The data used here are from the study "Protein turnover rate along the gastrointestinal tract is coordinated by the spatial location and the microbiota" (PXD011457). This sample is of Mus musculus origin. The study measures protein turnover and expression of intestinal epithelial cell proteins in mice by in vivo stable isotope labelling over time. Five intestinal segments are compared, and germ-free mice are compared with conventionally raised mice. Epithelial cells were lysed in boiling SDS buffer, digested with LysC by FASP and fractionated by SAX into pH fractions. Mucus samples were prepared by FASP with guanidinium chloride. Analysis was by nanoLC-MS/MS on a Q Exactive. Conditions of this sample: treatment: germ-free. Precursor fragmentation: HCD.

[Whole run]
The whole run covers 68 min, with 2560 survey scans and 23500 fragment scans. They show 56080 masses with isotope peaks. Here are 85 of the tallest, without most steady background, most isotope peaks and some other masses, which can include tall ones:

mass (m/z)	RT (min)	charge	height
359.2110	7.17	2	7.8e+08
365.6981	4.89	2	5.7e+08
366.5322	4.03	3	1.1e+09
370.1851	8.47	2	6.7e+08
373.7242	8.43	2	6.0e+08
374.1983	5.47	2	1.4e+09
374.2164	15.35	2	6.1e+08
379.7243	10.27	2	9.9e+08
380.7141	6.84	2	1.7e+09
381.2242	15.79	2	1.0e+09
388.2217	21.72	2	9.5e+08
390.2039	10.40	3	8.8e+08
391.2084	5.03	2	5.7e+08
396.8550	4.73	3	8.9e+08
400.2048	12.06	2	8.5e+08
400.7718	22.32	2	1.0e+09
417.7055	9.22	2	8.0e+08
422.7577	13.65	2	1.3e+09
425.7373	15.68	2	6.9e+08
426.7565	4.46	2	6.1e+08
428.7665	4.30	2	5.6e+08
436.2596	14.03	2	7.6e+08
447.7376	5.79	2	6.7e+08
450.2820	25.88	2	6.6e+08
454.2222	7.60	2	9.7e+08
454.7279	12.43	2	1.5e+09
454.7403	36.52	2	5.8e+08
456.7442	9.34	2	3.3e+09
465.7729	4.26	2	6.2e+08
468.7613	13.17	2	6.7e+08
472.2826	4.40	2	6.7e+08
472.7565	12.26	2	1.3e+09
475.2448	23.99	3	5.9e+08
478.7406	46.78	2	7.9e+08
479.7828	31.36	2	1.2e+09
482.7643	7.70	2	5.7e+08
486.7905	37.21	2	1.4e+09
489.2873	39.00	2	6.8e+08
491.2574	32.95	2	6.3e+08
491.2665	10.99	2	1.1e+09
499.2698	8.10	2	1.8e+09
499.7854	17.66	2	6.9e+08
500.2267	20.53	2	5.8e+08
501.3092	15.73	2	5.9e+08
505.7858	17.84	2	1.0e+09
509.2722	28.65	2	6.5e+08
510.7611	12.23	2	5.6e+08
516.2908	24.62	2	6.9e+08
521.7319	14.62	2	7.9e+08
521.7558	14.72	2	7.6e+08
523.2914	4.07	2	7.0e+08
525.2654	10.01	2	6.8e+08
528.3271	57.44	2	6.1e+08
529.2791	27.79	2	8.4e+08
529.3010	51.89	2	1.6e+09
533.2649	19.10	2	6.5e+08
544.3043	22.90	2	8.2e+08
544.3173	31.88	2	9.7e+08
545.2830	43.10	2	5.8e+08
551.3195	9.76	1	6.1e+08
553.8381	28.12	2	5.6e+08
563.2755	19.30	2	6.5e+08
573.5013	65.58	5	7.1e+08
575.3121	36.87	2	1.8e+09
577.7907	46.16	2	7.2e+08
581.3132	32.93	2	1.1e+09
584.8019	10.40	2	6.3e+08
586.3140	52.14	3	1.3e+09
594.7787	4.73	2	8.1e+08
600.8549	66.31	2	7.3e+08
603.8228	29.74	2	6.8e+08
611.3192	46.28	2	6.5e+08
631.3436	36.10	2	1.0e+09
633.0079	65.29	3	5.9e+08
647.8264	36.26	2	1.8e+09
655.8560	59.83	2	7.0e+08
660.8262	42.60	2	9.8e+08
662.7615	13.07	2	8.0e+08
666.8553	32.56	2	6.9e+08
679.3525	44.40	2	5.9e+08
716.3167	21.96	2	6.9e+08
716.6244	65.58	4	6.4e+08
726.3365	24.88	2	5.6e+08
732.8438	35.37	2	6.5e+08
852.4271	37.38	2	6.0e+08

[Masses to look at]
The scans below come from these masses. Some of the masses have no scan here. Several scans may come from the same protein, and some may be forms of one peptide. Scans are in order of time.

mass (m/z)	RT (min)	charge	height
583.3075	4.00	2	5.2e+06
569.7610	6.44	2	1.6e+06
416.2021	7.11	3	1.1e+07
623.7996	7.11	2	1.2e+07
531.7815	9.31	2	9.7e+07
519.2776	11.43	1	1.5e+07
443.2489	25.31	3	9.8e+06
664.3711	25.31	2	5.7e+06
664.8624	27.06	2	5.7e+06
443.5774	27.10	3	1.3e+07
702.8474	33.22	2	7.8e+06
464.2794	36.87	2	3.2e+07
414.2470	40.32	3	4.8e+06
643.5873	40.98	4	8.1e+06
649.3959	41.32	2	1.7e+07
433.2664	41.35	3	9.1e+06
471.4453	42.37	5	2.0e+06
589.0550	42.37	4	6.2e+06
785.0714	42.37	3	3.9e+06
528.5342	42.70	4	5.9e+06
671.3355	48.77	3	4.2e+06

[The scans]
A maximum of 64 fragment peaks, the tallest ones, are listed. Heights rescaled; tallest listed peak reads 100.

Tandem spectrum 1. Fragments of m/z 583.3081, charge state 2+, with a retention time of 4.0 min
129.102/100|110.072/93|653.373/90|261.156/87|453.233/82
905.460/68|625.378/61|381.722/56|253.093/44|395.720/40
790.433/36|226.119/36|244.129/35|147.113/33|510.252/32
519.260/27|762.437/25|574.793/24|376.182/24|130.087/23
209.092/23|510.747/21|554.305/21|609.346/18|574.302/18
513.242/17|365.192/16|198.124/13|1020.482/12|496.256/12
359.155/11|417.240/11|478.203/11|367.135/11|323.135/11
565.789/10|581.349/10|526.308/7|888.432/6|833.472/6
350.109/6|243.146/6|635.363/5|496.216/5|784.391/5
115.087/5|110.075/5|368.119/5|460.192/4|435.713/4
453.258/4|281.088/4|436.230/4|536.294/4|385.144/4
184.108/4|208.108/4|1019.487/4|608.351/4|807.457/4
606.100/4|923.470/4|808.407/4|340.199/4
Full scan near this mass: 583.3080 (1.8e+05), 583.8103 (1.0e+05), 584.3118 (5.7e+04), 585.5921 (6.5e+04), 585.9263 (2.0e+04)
First choice: PQRATVHDNK
Conf.: confident
Other possibilities: -
Source protein: Filamin-B (Flnb, Q80X90)
Fragment annotation:
m/z 110.072: H immonium
m/z 129.102: y1-H2O+
m/z 130.087: y1-NH3+
m/z 147.113: y1+
m/z 198.124: a2+
m/z 208.108: b2-H2O+
m/z 209.092: b2-NH3+
m/z 226.119: b2+
m/z 243.146: y2-H2O+
m/z 244.129: y2-NH3+
m/z 253.093: internal HD
m/z 261.156: y2+
m/z 359.155: y3-NH3+
m/z 365.192: b3-NH3+
m/z 367.135: internal HDN
m/z 376.182: y3+
m/z 395.720: b7++
m/z 436.230: b4-NH3+
m/z 453.233: b8++
m/z 453.258: b4+
m/z 496.216: y4-NH3+
m/z 510.252: b9++
m/z 513.242: y4+
m/z 526.308: a5+
m/z 536.294: b5-H2O+
m/z 554.305: b5+
m/z 574.302: p-H2O++
m/z 574.793: p-NH3++
m/z 625.378: a6+
m/z 635.363: b6-H2O+
m/z 653.373: b6+
m/z 762.437: a7+
m/z 784.391: y7+
m/z 790.433: b7+
m/z 888.432: b8-NH3+
m/z 905.460: b8+
m/z 923.470: y8-NH3+

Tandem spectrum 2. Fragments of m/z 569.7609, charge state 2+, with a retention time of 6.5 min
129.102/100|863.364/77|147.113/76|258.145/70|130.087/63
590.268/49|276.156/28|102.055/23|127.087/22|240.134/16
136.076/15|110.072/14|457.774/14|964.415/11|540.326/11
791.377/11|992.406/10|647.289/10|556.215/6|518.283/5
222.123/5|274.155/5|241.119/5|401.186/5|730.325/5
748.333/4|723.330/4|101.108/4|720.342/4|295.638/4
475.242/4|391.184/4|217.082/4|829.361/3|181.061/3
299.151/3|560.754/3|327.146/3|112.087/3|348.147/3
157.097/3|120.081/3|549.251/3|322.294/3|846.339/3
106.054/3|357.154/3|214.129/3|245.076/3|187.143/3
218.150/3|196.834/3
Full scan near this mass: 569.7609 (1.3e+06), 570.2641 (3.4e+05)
First choice: [+57.0215]-RFNDGTDEK
Conf.: probable
Other possibilities: -
Source protein: ATP synthase F(1) complex subunit alpha, mitochondrial (Atp5f1a, Q03265)
Fragment annotation:
m/z 101.108: K immonium
m/z 102.055: E immonium
m/z 112.087: R-NH3 immonium
m/z 120.081: F immonium
m/z 129.102: y1-H2O+
m/z 130.087: y1-NH3+
m/z 147.113: y1+
m/z 214.129: b1+
m/z 217.082: internal TD
m/z 245.076: internal DE
m/z 258.145: y2-H2O+
m/z 276.156: y2+
m/z 295.638: b4++
m/z 391.184: y3+
m/z 475.242: b3+
m/z 549.251: y5+
m/z 560.754: p-H2O++
m/z 590.268: b4+
m/z 647.289: b5+
m/z 720.342: a6+
m/z 730.325: b6-H2O+
m/z 748.333: b6+
m/z 846.339: b7-NH3+
m/z 863.364: b7+
m/z 964.415: a8+
m/z 992.406: b8+

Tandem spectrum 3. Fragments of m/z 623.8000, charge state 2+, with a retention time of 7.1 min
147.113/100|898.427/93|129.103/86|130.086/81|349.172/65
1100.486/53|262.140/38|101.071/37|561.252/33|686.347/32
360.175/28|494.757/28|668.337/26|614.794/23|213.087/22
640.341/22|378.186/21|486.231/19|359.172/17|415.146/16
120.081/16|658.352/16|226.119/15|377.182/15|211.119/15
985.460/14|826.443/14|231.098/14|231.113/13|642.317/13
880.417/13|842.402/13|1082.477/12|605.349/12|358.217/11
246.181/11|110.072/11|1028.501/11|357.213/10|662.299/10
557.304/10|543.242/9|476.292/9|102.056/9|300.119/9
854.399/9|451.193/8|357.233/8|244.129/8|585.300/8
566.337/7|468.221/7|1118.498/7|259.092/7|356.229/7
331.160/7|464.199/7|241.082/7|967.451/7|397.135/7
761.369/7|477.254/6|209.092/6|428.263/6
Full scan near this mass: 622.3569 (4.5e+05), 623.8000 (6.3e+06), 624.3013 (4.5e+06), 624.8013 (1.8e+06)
First choice: EEARVTPDSDK
Conf.: confident
Other possibilities: -
Source protein: Filamin-B (Flnb, Q80X90)
Fragment annotation:
m/z 102.056: a1+
m/z 129.103: y1-H2O+
m/z 130.086: y1-NH3+
m/z 147.113: y1+
m/z 213.087: internal PD
m/z 231.098: a2+
m/z 241.082: b2-H2O+
m/z 244.129: y2-H2O+
m/z 259.092: b2+
m/z 262.140: y2+
m/z 300.119: internal PDS
m/z 331.160: y3-H2O+
m/z 349.172: y3+
m/z 415.146: internal PDSD
m/z 428.263: internal ARVT
m/z 464.199: y4+
m/z 468.221: b4-H2O+
m/z 486.231: b4+
m/z 494.757: y9++
m/z 543.242: y5-H2O+
m/z 557.304: a5+
m/z 561.252: y5+
m/z 585.300: b5+
m/z 614.794: p-H2O++
m/z 658.352: a6+
m/z 662.299: y6+
m/z 668.337: b6-H2O+
m/z 686.347: b6+
m/z 761.369: y7+
m/z 880.417: b8-H2O+
m/z 898.427: b8+
m/z 967.451: b9-H2O+
m/z 985.460: b9+
m/z 1082.477: b10-H2O+
m/z 1100.486: b10+

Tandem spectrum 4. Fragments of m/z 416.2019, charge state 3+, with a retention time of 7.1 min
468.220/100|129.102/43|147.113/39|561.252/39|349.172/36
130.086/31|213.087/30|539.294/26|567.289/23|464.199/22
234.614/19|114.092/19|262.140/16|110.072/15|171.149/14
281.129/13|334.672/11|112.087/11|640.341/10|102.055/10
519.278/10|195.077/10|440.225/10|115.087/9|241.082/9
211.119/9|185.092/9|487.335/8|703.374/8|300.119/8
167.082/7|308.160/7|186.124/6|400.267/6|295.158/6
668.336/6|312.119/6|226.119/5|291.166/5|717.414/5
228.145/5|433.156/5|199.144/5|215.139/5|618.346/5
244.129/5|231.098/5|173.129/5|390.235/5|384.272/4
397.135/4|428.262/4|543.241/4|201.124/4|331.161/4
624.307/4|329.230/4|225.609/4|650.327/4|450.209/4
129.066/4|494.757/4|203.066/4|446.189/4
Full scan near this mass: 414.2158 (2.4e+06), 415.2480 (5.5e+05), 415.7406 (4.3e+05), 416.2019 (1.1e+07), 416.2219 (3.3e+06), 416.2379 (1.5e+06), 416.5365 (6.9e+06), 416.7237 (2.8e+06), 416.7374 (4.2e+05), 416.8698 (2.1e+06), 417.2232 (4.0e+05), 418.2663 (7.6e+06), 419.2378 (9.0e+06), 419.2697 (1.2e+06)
The same neutral mass as scan 3, at another charge and at about the same time. Recurring here: that scan's y1+, y2+, y3+, y4+, y5+ and y9++.
First choice: EEARVTPDSDK
Conf.: confident
Other possibilities: -
Source protein: Filamin-B (Flnb, Q80X90)
Fragment annotation:
m/z 102.055: a1+
m/z 112.087: R-NH3 immonium
m/z 129.102: y1-H2O+
m/z 130.086: y1-NH3+
m/z 147.113: y1+
m/z 173.129: internal VT-CO
m/z 185.092: internal PD-CO
m/z 201.124: internal VT
m/z 203.066: internal DS
m/z 213.087: internal PD
m/z 228.145: internal AR
m/z 231.098: a2+
m/z 234.614: b4-H2O++
m/z 241.082: b2-H2O+
m/z 244.129: y2-H2O+
m/z 262.140: y2+
m/z 281.129: y5++
m/z 300.119: internal PDS
m/z 312.119: b3-H2O+
m/z 331.161: y3-H2O+
m/z 334.672: b6-H2O++
m/z 349.172: y3+
m/z 428.262: internal ARVT
m/z 446.189: y4-H2O+
m/z 464.199: y4+
m/z 468.220: b4-H2O+
m/z 494.757: y9++
m/z 543.241: y5-H2O+
m/z 561.252: y5+
m/z 567.289: b5-H2O+
m/z 668.336: b6-H2O+

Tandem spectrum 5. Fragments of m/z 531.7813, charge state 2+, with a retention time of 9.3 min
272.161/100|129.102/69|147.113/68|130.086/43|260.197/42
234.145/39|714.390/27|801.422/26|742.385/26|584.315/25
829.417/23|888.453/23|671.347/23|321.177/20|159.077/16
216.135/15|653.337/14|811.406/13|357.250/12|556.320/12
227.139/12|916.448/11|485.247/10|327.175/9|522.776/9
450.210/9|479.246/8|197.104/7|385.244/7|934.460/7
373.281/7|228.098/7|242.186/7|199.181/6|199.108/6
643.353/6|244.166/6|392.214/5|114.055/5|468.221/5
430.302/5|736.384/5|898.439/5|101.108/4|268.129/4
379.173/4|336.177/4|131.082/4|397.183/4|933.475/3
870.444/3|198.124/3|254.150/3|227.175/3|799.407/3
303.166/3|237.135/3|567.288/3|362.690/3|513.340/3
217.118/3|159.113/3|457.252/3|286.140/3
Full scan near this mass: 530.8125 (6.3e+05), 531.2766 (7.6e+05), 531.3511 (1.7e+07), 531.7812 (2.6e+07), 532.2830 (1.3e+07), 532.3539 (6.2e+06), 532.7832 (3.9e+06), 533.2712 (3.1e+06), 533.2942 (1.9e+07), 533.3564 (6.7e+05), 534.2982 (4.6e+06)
First choice: [+42.0106]-AGRSAVSASSK
Conf.: confident
Other possibilities: -
Source protein: Cytochrome b-c1 complex subunit 7 (Uqcrb, Q9D855)
Fragment annotation:
m/z 101.108: K immonium
m/z 114.055: b1+
m/z 129.102: y1-H2O+
m/z 130.086: y1-NH3+
m/z 131.082: internal SA-CO
m/z 147.113: y1+
m/z 159.077: internal SA
m/z 216.135: y2-H2O+
m/z 217.118: y2-NH3+
m/z 234.145: y2+
m/z 303.166: y3-H2O+
m/z 321.177: y3+
m/z 327.175: b3+
m/z 336.177: b7++
m/z 362.690: b8-H2O++
m/z 392.214: y4+
m/z 397.183: b4-NH3+
m/z 450.210: b10-NH3++
m/z 457.252: a5+
m/z 468.221: b5-NH3+
m/z 479.246: y5+
m/z 485.247: b5+
m/z 522.776: p-H2O++
m/z 556.320: a6+
m/z 567.288: b6-NH3+
m/z 584.315: b6+
m/z 643.353: a7+
m/z 653.337: b7-H2O+
m/z 671.347: b7+
m/z 714.390: a8+
m/z 736.384: y8+
m/z 742.385: b8+
m/z 801.422: a9+
m/z 811.406: b9-H2O+
m/z 829.417: b9+
m/z 888.453: a10+
m/z 898.439: b10-H2O+
m/z 916.448: b10+

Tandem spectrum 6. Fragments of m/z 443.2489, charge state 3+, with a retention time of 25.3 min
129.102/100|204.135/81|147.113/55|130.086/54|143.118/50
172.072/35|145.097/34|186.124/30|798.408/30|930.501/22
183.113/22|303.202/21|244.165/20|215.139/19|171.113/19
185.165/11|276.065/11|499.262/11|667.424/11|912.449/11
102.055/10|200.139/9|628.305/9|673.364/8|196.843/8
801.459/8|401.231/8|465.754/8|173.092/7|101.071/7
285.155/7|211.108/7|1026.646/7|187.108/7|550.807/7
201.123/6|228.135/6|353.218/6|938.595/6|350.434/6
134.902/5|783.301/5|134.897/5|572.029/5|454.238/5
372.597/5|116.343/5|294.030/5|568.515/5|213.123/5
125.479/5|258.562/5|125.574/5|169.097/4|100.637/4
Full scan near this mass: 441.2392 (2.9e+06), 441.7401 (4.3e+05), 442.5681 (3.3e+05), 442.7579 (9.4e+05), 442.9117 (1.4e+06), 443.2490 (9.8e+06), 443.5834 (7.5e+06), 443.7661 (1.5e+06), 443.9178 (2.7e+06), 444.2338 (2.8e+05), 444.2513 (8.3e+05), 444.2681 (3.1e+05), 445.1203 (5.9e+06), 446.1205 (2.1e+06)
First choice: INGLENRVEVGK
Conf.: confident
Other possibilities: -
Source protein: Filamin-B (Flnb, Q80X90)
Fragment annotation:
m/z 102.055: E immonium
m/z 129.102: y1-H2O+
m/z 130.086: y1-NH3+
m/z 147.113: y1+
m/z 186.124: y2-H2O+
m/z 187.108: y2-NH3+
m/z 200.139: a2+
m/z 204.135: y2+
m/z 211.108: b2-NH3+
m/z 228.135: b2+
m/z 285.155: b3+
m/z 303.202: y3+
m/z 401.231: y7++
m/z 465.754: y8++
m/z 499.262: internal ENRV
m/z 550.807: y10++
m/z 801.459: y7+
m/z 930.501: y8+

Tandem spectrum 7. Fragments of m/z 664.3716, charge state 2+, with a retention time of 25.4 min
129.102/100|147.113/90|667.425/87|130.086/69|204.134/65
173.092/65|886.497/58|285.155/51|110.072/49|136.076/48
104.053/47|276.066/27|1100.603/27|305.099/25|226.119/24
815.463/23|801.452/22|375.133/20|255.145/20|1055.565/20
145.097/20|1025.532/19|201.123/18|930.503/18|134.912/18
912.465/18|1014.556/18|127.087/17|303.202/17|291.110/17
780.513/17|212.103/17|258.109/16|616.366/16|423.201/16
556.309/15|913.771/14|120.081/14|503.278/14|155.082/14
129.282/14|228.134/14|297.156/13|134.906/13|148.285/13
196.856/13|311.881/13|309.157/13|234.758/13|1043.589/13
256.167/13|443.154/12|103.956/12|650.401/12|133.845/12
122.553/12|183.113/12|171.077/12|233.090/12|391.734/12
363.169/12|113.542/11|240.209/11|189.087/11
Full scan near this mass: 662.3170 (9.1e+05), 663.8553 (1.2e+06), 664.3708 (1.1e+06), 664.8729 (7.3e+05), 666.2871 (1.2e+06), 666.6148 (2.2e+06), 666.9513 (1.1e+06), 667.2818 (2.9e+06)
Same neutral mass as scan 6, at another charge and at about the same time. The peaks in common include scan 6's b2+, b3+, y1+, y2+, y3+, y7+ and y8+.
First choice: INGLENRVEVGK
Conf.: confident
Other possibilities: -
Source protein: Filamin-B (Flnb, Q80X90)
Fragment annotation:
m/z 129.102: y1-H2O+
m/z 130.086: y1-NH3+
m/z 147.113: y1+
m/z 204.134: y2+
m/z 228.134: b2+
m/z 285.155: b3+
m/z 303.202: y3+
m/z 801.452: y7+
m/z 930.503: y8+
m/z 1025.532: b9+
m/z 1043.589: y9+
m/z 1100.603: y10+

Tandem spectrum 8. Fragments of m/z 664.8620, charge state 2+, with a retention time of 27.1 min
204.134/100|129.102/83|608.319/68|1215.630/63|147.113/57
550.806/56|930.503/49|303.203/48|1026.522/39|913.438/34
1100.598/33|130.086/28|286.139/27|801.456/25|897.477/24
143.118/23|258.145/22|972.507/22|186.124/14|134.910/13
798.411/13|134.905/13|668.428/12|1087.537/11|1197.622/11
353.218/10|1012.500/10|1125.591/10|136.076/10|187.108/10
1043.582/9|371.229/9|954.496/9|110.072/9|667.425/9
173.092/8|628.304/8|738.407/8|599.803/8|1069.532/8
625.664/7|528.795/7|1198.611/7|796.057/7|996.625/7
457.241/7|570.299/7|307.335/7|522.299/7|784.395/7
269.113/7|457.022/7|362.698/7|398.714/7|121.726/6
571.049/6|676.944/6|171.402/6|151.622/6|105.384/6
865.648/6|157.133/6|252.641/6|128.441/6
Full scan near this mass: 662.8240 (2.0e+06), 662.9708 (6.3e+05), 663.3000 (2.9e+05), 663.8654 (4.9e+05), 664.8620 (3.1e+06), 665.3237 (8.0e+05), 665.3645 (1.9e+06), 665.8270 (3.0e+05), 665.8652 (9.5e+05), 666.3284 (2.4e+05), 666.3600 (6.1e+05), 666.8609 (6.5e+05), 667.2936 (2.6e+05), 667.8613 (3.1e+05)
Compared with scan 7, this peptide measures about 0.98 Da heavier. The peaks in common include scan 7's y1+, y2+, y3+, y7+, y8+, y9+ and y10+. Shifted by that mass: that scan's b3+ to 286.139, b9+ to 1026.522.
First choice: IN[+0.9840]GLENRVEVGK
Conf.: confident
Other possibilities: -
Source protein: Filamin-B (Flnb, Q80X90)
Fragment annotation:
m/z 129.102: y1-H2O+
m/z 130.086: y1-NH3+
m/z 147.113: y1+
m/z 186.124: y2-H2O+
m/z 187.108: y2-NH3+
m/z 204.134: y2+
m/z 258.145: a3+
m/z 269.113: b3-NH3+
m/z 286.139: b3+
m/z 303.203: y3+
m/z 457.241: y8-NH3++
m/z 522.299: y9++
m/z 550.806: y10++
m/z 599.803: y11-NH3++
m/z 608.319: y11++
m/z 798.411: b7+
m/z 801.456: y7+
m/z 897.477: b8+
m/z 930.503: y8+
m/z 1026.522: b9+
m/z 1043.582: y9+
m/z 1100.598: y10+
m/z 1125.591: b10+
m/z 1197.622: y11-H2O+
m/z 1198.611: y11-NH3+
m/z 1215.630: y11+

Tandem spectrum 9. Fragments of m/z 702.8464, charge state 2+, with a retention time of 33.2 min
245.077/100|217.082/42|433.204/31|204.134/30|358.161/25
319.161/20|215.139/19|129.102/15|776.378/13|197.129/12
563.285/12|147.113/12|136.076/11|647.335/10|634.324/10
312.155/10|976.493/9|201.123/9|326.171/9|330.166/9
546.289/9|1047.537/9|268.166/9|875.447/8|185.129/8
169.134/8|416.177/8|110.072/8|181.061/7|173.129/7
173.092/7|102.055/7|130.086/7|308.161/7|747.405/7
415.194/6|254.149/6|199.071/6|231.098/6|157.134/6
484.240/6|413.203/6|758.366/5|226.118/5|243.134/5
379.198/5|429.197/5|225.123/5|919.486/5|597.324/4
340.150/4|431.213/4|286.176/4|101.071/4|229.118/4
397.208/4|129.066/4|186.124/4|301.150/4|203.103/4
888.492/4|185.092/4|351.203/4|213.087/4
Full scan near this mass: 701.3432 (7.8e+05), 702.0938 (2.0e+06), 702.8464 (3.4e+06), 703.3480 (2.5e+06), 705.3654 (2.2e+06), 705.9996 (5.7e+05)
First choice: DEIATVETINN[+0.9840]GK
Conf.: confident
Other possibilities: -
Source protein: 4-trimethylaminobutyraldehyde dehydrogenase (Aldh9a1, Q9JLJ2)
Fragment annotation:
m/z 102.055: E immonium
m/z 129.102: y1-H2O+
m/z 130.086: y1-NH3+
m/z 147.113: y1+
m/z 157.134: internal IA-CO
m/z 173.092: internal AT
m/z 173.129: internal TV-CO
m/z 185.129: internal IA
m/z 186.124: y2-H2O+
m/z 197.129: internal TI-H2O
m/z 201.123: internal TV
m/z 203.103: internal ET-CO
m/z 204.134: y2+
m/z 213.087: internal ET-H2O
m/z 215.139: internal TI
m/z 217.082: a2+
m/z 225.123: internal EI-H2O
m/z 229.118: internal VE
m/z 231.098: internal ET
m/z 243.134: internal EI
m/z 245.077: b2+
m/z 268.166: internal IAT-H2O
m/z 286.176: internal IAT
m/z 301.150: y3-H2O+
m/z 319.161: y3+
m/z 330.166: a3+
m/z 340.150: b3-H2O+
m/z 358.161: b3+
m/z 415.194: y4-H2O+
m/z 416.177: y4-NH3+
m/z 429.197: b4+
m/z 431.213: internal TVET
m/z 433.204: y4+
m/z 546.289: y5+
m/z 647.335: y6+
m/z 776.378: y7+
m/z 875.447: y8+
m/z 976.493: y9+
m/z 1047.537: y10+

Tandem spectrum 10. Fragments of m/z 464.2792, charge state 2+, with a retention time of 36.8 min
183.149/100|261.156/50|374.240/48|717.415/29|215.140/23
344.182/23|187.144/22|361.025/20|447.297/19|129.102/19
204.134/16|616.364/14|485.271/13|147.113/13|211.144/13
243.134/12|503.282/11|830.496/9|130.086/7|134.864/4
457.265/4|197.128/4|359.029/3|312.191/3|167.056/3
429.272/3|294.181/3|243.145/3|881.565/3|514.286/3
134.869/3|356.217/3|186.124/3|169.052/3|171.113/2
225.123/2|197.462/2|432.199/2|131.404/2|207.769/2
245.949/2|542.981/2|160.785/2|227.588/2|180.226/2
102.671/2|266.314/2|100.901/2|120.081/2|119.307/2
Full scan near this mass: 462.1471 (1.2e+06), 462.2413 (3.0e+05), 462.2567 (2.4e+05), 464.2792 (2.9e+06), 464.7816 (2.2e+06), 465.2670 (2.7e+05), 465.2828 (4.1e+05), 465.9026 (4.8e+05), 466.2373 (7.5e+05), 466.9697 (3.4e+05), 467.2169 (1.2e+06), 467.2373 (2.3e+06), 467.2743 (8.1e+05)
First choice: PITLELGGK
Conf.: confident
Other possibilities: -
Source protein: 4-trimethylaminobutyraldehyde dehydrogenase (Aldh9a1, Q9JLJ2) (or a close relative)
Fragment annotation:
m/z 129.102: y1-H2O+
m/z 130.086: y1-NH3+
m/z 147.113: y1+
m/z 171.113: internal LG
m/z 183.149: a2+
m/z 186.124: y2-H2O+
m/z 187.144: internal IT-CO
m/z 197.128: internal IT-H2O
m/z 204.134: y2+
m/z 211.144: b2+
m/z 215.140: internal IT
m/z 225.123: internal LE-H2O
m/z 243.134: internal LE
m/z 243.145: y3-H2O+
m/z 261.156: y3+
m/z 294.181: b3-H2O+
m/z 312.191: b3+
m/z 344.182: internal TLE
m/z 356.217: internal LEL
m/z 374.240: y4+
m/z 457.265: internal ITLE
m/z 485.271: y5-H2O+
m/z 503.282: y5+
m/z 616.364: y6+
m/z 717.415: y7+
m/z 830.496: y8+

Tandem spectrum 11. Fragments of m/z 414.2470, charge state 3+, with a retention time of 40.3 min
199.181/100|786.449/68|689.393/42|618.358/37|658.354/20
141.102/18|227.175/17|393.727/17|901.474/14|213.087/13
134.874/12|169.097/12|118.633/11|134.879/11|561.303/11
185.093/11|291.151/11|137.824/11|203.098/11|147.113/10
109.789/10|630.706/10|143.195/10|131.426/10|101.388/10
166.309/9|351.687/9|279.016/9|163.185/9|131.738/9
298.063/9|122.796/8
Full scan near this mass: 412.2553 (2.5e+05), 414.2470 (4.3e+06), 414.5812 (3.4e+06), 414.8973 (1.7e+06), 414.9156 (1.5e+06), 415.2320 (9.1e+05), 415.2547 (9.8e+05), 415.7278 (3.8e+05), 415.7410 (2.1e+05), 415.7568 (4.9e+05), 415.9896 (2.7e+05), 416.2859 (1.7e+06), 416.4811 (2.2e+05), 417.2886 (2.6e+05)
First choice: LLIDPASLRDK
Conf.: confident
Other possibilities: -
Source protein: Isoleucine--tRNA ligase, cytoplasmic (Iars1, Q8BU30)
Fragment annotation:
m/z 141.102: internal PA-CO
m/z 147.113: y1+
m/z 169.097: internal PA
m/z 185.093: internal DP-CO
m/z 199.181: a2+
m/z 213.087: internal DP
m/z 227.175: b2+
m/z 393.727: y7++
m/z 618.358: y5+
m/z 689.393: y6+
m/z 786.449: y7+
m/z 901.474: y8+

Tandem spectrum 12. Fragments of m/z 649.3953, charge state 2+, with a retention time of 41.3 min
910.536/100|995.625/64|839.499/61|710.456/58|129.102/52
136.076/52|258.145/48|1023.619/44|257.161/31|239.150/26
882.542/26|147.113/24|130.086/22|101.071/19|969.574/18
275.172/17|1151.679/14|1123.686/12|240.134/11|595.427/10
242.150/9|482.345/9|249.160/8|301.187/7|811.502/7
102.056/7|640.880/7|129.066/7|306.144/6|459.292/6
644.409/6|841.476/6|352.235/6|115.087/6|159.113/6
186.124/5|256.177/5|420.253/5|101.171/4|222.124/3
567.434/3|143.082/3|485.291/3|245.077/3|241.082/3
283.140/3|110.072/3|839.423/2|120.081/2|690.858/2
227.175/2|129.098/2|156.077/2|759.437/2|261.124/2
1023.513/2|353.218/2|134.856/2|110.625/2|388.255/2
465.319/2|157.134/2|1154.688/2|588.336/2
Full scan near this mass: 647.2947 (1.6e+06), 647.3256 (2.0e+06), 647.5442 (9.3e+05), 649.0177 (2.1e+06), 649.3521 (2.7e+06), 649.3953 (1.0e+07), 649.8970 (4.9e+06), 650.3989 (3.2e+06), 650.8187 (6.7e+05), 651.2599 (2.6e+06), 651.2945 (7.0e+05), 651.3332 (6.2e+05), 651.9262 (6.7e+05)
First choice: VRLLIDEAIQK
Conf.: confident
Other possibilities: -
Source protein: Serine--tRNA ligase, cytoplasmic (Sars1, P26638)
Fragment annotation:
m/z 101.071: Q immonium
m/z 102.056: E immonium
m/z 129.102: y1-H2O+
m/z 130.086: y1-NH3+
m/z 147.113: y1+
m/z 227.175: internal LL
m/z 239.150: b2-NH3+
m/z 242.150: internal IQ
m/z 245.077: internal DE
m/z 256.177: b2+
m/z 257.161: y2-H2O+
m/z 258.145: y2-NH3+
m/z 275.172: y2+
m/z 352.235: b3-NH3+
m/z 388.255: y3+
m/z 420.253: b7++
m/z 459.292: y4+
m/z 465.319: b4-NH3+
m/z 482.345: b4+
m/z 567.434: a5+
m/z 588.336: y5+
m/z 595.427: b5+
m/z 640.880: p-NH3++
m/z 710.456: b6+
m/z 811.502: a7+
m/z 839.499: b7+
m/z 882.542: a8+
m/z 910.536: b8+
m/z 995.625: a9+
m/z 1023.619: b9+
m/z 1123.686: a10+
m/z 1151.679: b10+

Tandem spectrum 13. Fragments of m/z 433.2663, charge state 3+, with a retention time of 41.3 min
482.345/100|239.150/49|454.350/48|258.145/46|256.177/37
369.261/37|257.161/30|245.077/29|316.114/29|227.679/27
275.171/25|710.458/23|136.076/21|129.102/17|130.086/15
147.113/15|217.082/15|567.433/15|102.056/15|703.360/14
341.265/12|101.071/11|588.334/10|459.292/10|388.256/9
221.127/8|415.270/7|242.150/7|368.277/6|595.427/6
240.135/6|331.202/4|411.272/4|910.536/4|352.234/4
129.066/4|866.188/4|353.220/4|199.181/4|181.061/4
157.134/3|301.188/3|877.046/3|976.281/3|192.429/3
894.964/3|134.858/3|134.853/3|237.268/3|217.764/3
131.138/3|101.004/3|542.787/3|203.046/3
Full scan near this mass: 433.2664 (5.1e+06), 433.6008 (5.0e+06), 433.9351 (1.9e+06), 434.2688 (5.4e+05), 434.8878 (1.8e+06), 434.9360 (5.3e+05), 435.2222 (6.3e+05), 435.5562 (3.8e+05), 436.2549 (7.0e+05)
Same neutral mass as scan 12, at another charge and at about the same time. The peaks in common include scan 12's b5+, b6+, b8+, y1+, y2+, y3+, y4+ and y5+.
First choice: VRLLIDEAIQK
Conf.: confident
Other possibilities: -
Source protein: Serine--tRNA ligase, cytoplasmic (Sars1, P26638)
Fragment annotation:
m/z 101.071: Q immonium
m/z 102.056: E immonium
m/z 129.102: y1-H2O+
m/z 130.086: y1-NH3+
m/z 147.113: y1+
m/z 217.082: internal DE-CO
m/z 239.150: b2-NH3+
m/z 242.150: internal IQ
m/z 245.077: internal DE
m/z 256.177: b2+
m/z 257.161: y2-H2O+
m/z 258.145: y2-NH3+
m/z 275.171: y2+
m/z 316.114: internal DEA
m/z 341.265: a3+
m/z 352.234: b3-NH3+
m/z 369.261: b3+
m/z 388.256: y3+
m/z 454.350: a4+
m/z 459.292: y4+
m/z 482.345: b4+
m/z 567.433: a5+
m/z 588.334: y5+
m/z 595.427: b5+
m/z 703.360: y6+
m/z 710.458: b6+
m/z 910.536: b8+

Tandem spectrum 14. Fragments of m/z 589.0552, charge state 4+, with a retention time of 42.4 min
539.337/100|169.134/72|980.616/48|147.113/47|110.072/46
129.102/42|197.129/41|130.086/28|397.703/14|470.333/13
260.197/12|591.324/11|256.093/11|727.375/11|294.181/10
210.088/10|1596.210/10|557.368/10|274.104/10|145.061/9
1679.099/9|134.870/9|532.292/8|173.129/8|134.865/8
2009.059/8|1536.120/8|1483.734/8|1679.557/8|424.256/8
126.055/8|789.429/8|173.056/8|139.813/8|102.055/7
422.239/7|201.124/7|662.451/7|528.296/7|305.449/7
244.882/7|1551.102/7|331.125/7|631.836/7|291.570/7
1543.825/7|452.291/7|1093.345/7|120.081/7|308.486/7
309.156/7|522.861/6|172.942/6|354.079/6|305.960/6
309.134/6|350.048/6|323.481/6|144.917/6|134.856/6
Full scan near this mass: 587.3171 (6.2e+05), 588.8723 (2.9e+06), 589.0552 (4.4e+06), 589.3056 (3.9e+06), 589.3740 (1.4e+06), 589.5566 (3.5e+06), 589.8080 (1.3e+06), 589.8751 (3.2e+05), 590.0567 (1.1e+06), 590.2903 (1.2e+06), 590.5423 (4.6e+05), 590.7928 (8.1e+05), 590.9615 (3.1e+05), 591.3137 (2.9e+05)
First choice: DGTVTVRYAPTEVGLHEMHIK
Conf.: probable
Other possibilities: -
Source protein: Filamin-B (Flnb, Q80X90)
Fragment annotation:
m/z 102.055: E immonium
m/z 110.072: H immonium
m/z 129.102: y1-H2O+
m/z 130.086: y1-NH3+
m/z 145.061: a2+
m/z 147.113: y1+
m/z 173.056: b2+
m/z 256.093: b3-H2O+
m/z 260.197: y2+
m/z 274.104: b3+
m/z 397.703: y6++
m/z 528.296: y4+
m/z 532.292: y9++
Likely also present: VPPVQVSPLIK [z=2] - b2+ 197.129, b3+ 294.181, y4+ 470.333, y5+ 557.368, y9+ 980.616

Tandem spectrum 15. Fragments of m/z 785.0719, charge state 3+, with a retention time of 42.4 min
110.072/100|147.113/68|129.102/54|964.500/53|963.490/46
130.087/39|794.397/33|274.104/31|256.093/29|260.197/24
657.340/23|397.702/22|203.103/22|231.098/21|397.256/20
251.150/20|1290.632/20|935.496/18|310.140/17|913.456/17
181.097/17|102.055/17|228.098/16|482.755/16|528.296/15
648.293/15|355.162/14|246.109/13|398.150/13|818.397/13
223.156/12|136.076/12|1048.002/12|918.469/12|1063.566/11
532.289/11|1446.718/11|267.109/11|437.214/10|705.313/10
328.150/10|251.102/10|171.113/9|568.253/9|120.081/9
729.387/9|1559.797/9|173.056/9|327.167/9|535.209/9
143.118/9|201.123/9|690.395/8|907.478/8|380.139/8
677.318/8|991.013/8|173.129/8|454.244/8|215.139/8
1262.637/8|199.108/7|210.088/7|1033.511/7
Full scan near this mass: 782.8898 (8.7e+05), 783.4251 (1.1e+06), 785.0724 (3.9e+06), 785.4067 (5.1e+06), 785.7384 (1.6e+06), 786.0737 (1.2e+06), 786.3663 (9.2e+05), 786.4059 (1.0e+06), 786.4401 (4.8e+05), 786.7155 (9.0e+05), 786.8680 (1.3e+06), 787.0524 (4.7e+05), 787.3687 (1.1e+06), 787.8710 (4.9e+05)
Same neutral mass as scan 14, at another charge and at about the same time. Recurring here: scan 14's b2+, b3+, y1+, y2+, y4+, y6++ and y9++.
First choice: DGTVTVRYAPTEVGLHEMHIK
Conf.: confident
Other possibilities: -
Source protein: Filamin-B (Flnb, Q80X90)
Fragment annotation:
m/z 102.055: E immonium
m/z 110.072: H immonium
m/z 129.102: y1-H2O+
m/z 130.087: y1-NH3+
m/z 136.076: Y immonium
m/z 143.118: internal GL-CO
m/z 147.113: y1+
m/z 171.113: internal GL
m/z 173.056: b2+
m/z 173.129: internal TV-CO
m/z 181.097: internal PT-H2O
m/z 199.108: internal PT
m/z 201.123: internal TV
m/z 203.103: internal TE-CO
m/z 223.156: internal LH-CO
m/z 231.098: internal TE
m/z 246.109: a3+
m/z 251.150: internal LH
m/z 256.093: b3-H2O+
m/z 260.197: y2+
m/z 267.109: internal HE
m/z 274.104: b3+
m/z 310.140: internal PTE-H2O
m/z 328.150: internal PTE
m/z 355.162: b4-H2O+
m/z 380.139: internal HEM-H2O
m/z 397.256: y3+
m/z 397.702: y6++
m/z 398.150: internal HEM
m/z 437.214: internal GLHE
m/z 454.244: y7++
m/z 482.755: y8++
m/z 528.296: y4+
m/z 532.289: y9++
m/z 535.209: internal HEMH
m/z 657.340: y5+
m/z 729.387: b7+
m/z 794.397: y6+
m/z 907.478: y7+
m/z 913.456: b17++
m/z 935.496: a9+
m/z 963.490: b9+
m/z 964.500: y8+
m/z 991.013: y17++
m/z 1063.566: y9+
m/z 1262.637: a12+
m/z 1290.632: b12+
m/z 1446.718: b14+
m/z 1559.797: b15+

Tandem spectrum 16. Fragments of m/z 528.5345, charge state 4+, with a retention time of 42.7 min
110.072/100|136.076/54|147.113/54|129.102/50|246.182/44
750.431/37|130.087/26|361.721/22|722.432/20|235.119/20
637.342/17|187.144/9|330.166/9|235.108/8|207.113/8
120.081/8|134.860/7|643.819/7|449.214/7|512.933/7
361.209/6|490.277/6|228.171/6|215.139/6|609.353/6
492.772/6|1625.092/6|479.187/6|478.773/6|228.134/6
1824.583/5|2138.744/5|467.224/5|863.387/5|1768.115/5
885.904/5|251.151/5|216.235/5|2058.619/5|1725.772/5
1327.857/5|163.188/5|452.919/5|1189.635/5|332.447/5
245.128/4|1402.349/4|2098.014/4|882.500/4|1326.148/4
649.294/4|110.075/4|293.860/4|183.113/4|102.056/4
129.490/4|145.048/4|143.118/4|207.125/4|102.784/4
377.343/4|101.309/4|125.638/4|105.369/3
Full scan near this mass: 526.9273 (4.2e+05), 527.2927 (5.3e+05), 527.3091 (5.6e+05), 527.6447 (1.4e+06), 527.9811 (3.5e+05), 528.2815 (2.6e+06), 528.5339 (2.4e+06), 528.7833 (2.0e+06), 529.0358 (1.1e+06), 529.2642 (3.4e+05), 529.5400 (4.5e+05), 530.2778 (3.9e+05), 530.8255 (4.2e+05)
First choice: YAVRFIPHEN[+0.9840]GIHTIDVK as its M+1 isotope
Conf.: probable
Other possibilities: -
Source protein: Filamin-B (Flnb, Q80X90)
Fragment annotation:
m/z 102.056: E immonium
m/z 110.072: H immonium
m/z 120.081: F immonium
m/z 129.102: y1-H2O+
m/z 130.087: y1-NH3+
m/z 136.076: Y immonium
m/z 147.113: y1+
m/z 187.144: internal TI-CO
m/z 207.113: a2+
m/z 207.125: internal PH-CO
m/z 215.139: internal TI
m/z 228.171: y2-H2O+
m/z 235.108: b2+
m/z 235.119: internal PH
m/z 246.182: y2+
m/z 251.151: internal IH
m/z 330.166: internal TID
m/z 361.209: y3+
m/z 467.224: internal HTID
m/z 479.187: internal PHEN[+0.9840]
m/z 490.277: b4+
m/z 492.772: b8++
m/z 609.353: a5+
m/z 637.342: b5+
m/z 649.294: internal PHEN[+0.9840]GI
m/z 722.432: a6+
m/z 750.431: b6+
m/z 882.500: y8+

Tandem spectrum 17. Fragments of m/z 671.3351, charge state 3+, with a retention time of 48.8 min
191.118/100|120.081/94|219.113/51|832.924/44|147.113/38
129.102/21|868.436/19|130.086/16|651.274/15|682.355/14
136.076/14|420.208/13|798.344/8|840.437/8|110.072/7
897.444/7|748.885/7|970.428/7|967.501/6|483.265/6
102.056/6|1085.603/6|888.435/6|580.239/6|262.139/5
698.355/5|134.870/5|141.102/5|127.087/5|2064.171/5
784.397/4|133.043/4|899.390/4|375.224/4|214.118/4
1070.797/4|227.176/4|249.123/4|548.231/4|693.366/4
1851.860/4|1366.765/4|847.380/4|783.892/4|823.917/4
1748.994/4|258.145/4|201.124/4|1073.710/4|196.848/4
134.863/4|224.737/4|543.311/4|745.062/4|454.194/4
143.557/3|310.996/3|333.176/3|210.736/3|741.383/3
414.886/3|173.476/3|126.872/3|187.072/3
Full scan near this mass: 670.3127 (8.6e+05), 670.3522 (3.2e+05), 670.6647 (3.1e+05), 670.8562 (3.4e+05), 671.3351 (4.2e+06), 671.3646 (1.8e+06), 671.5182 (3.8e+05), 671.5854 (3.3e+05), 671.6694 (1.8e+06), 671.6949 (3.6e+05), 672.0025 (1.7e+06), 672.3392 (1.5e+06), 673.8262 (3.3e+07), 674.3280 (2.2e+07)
First choice: AFEPATGRVIATFAC[+57.0215]SGEK
Conf.: confident
Other possibilities: -
Source protein: 4-trimethylaminobutyraldehyde dehydrogenase (Aldh9a1, Q9JLJ2)
Fragment annotation:
m/z 102.056: E immonium
m/z 120.081: F immonium
m/z 129.102: y1-H2O+
m/z 130.086: y1-NH3+
m/z 133.043: C(cam) immonium
m/z 147.113: y1+
m/z 187.072: internal GE
m/z 191.118: a2+
m/z 219.113: b2+
m/z 249.123: internal TF
m/z 258.145: y2-H2O+
m/z 333.176: y3+
m/z 420.208: y4+
m/z 483.265: internal PATGR
m/z 580.239: y5+
m/z 651.274: y6+
m/z 698.355: y13++
m/z 748.885: y14++
m/z 784.397: y15++
m/z 798.344: y7+
m/z 823.917: y16-H2O++
m/z 832.924: y16++
m/z 888.435: y17-H2O++
m/z 897.444: y17++
m/z 899.390: y8+
m/z 970.428: y9+

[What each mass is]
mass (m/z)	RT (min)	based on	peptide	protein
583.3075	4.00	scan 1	PQRATVHDNK	Flnb
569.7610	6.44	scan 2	[+57.0215]-RFNDGTDEK	Atp5f1a
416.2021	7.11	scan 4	EEARVTPDSDK	Flnb
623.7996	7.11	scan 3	EEARVTPDSDK	Flnb
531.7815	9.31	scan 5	[+42.0106]-AGRSAVSASSK	Uqcrb
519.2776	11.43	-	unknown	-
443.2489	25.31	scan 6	INGLENRVEVGK	Flnb
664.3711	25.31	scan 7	INGLENRVEVGK	Flnb
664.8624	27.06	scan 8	IN[+0.9840]GLENRVEVGK	Flnb
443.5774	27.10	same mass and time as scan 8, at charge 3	IN[+0.9840]GLENRVEVGK	Flnb
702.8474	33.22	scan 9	DEIATVETINN[+0.9840]GK	Aldh9a1
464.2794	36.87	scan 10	PITLELGGK	Aldh9a1 (or a close relative)
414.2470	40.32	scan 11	LLIDPASLRDK	Iars1
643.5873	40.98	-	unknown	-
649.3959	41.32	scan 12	VRLLIDEAIQK	Sars1
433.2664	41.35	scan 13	VRLLIDEAIQK	Sars1
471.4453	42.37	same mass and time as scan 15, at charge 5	DGTVTVRYAPTEVGLHEMHIK	Flnb
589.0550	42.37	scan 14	DGTVTVRYAPTEVGLHEMHIK	Flnb
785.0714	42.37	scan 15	DGTVTVRYAPTEVGLHEMHIK	Flnb
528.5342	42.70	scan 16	YAVRFIPHEN[+0.9840]GIHTIDVK as its M+1 isotope	Flnb
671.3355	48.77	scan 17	AFEPATGRVIATFAC[+57.0215]SGEK	Aldh9a1

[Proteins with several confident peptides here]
- Scans 1, 3, 4, 6, 7, 8, 14, 15 and 16: 5 peptides of Filamin-B (Flnb, Q80X90). These scans cover residues 301-311, 949-960, 1563-1572, 1781-1801 and 2343-2360 of its 2602 residues.
- Scans 9, 10 and 17: 3 peptides of 4-trimethylaminobutyraldehyde dehydrogenase (Aldh9a1, Q9JLJ2). These scans cover residues 31-49, 89-101 and 250-258 of its 494 residues. 1 of the peptides could also come from a close relative.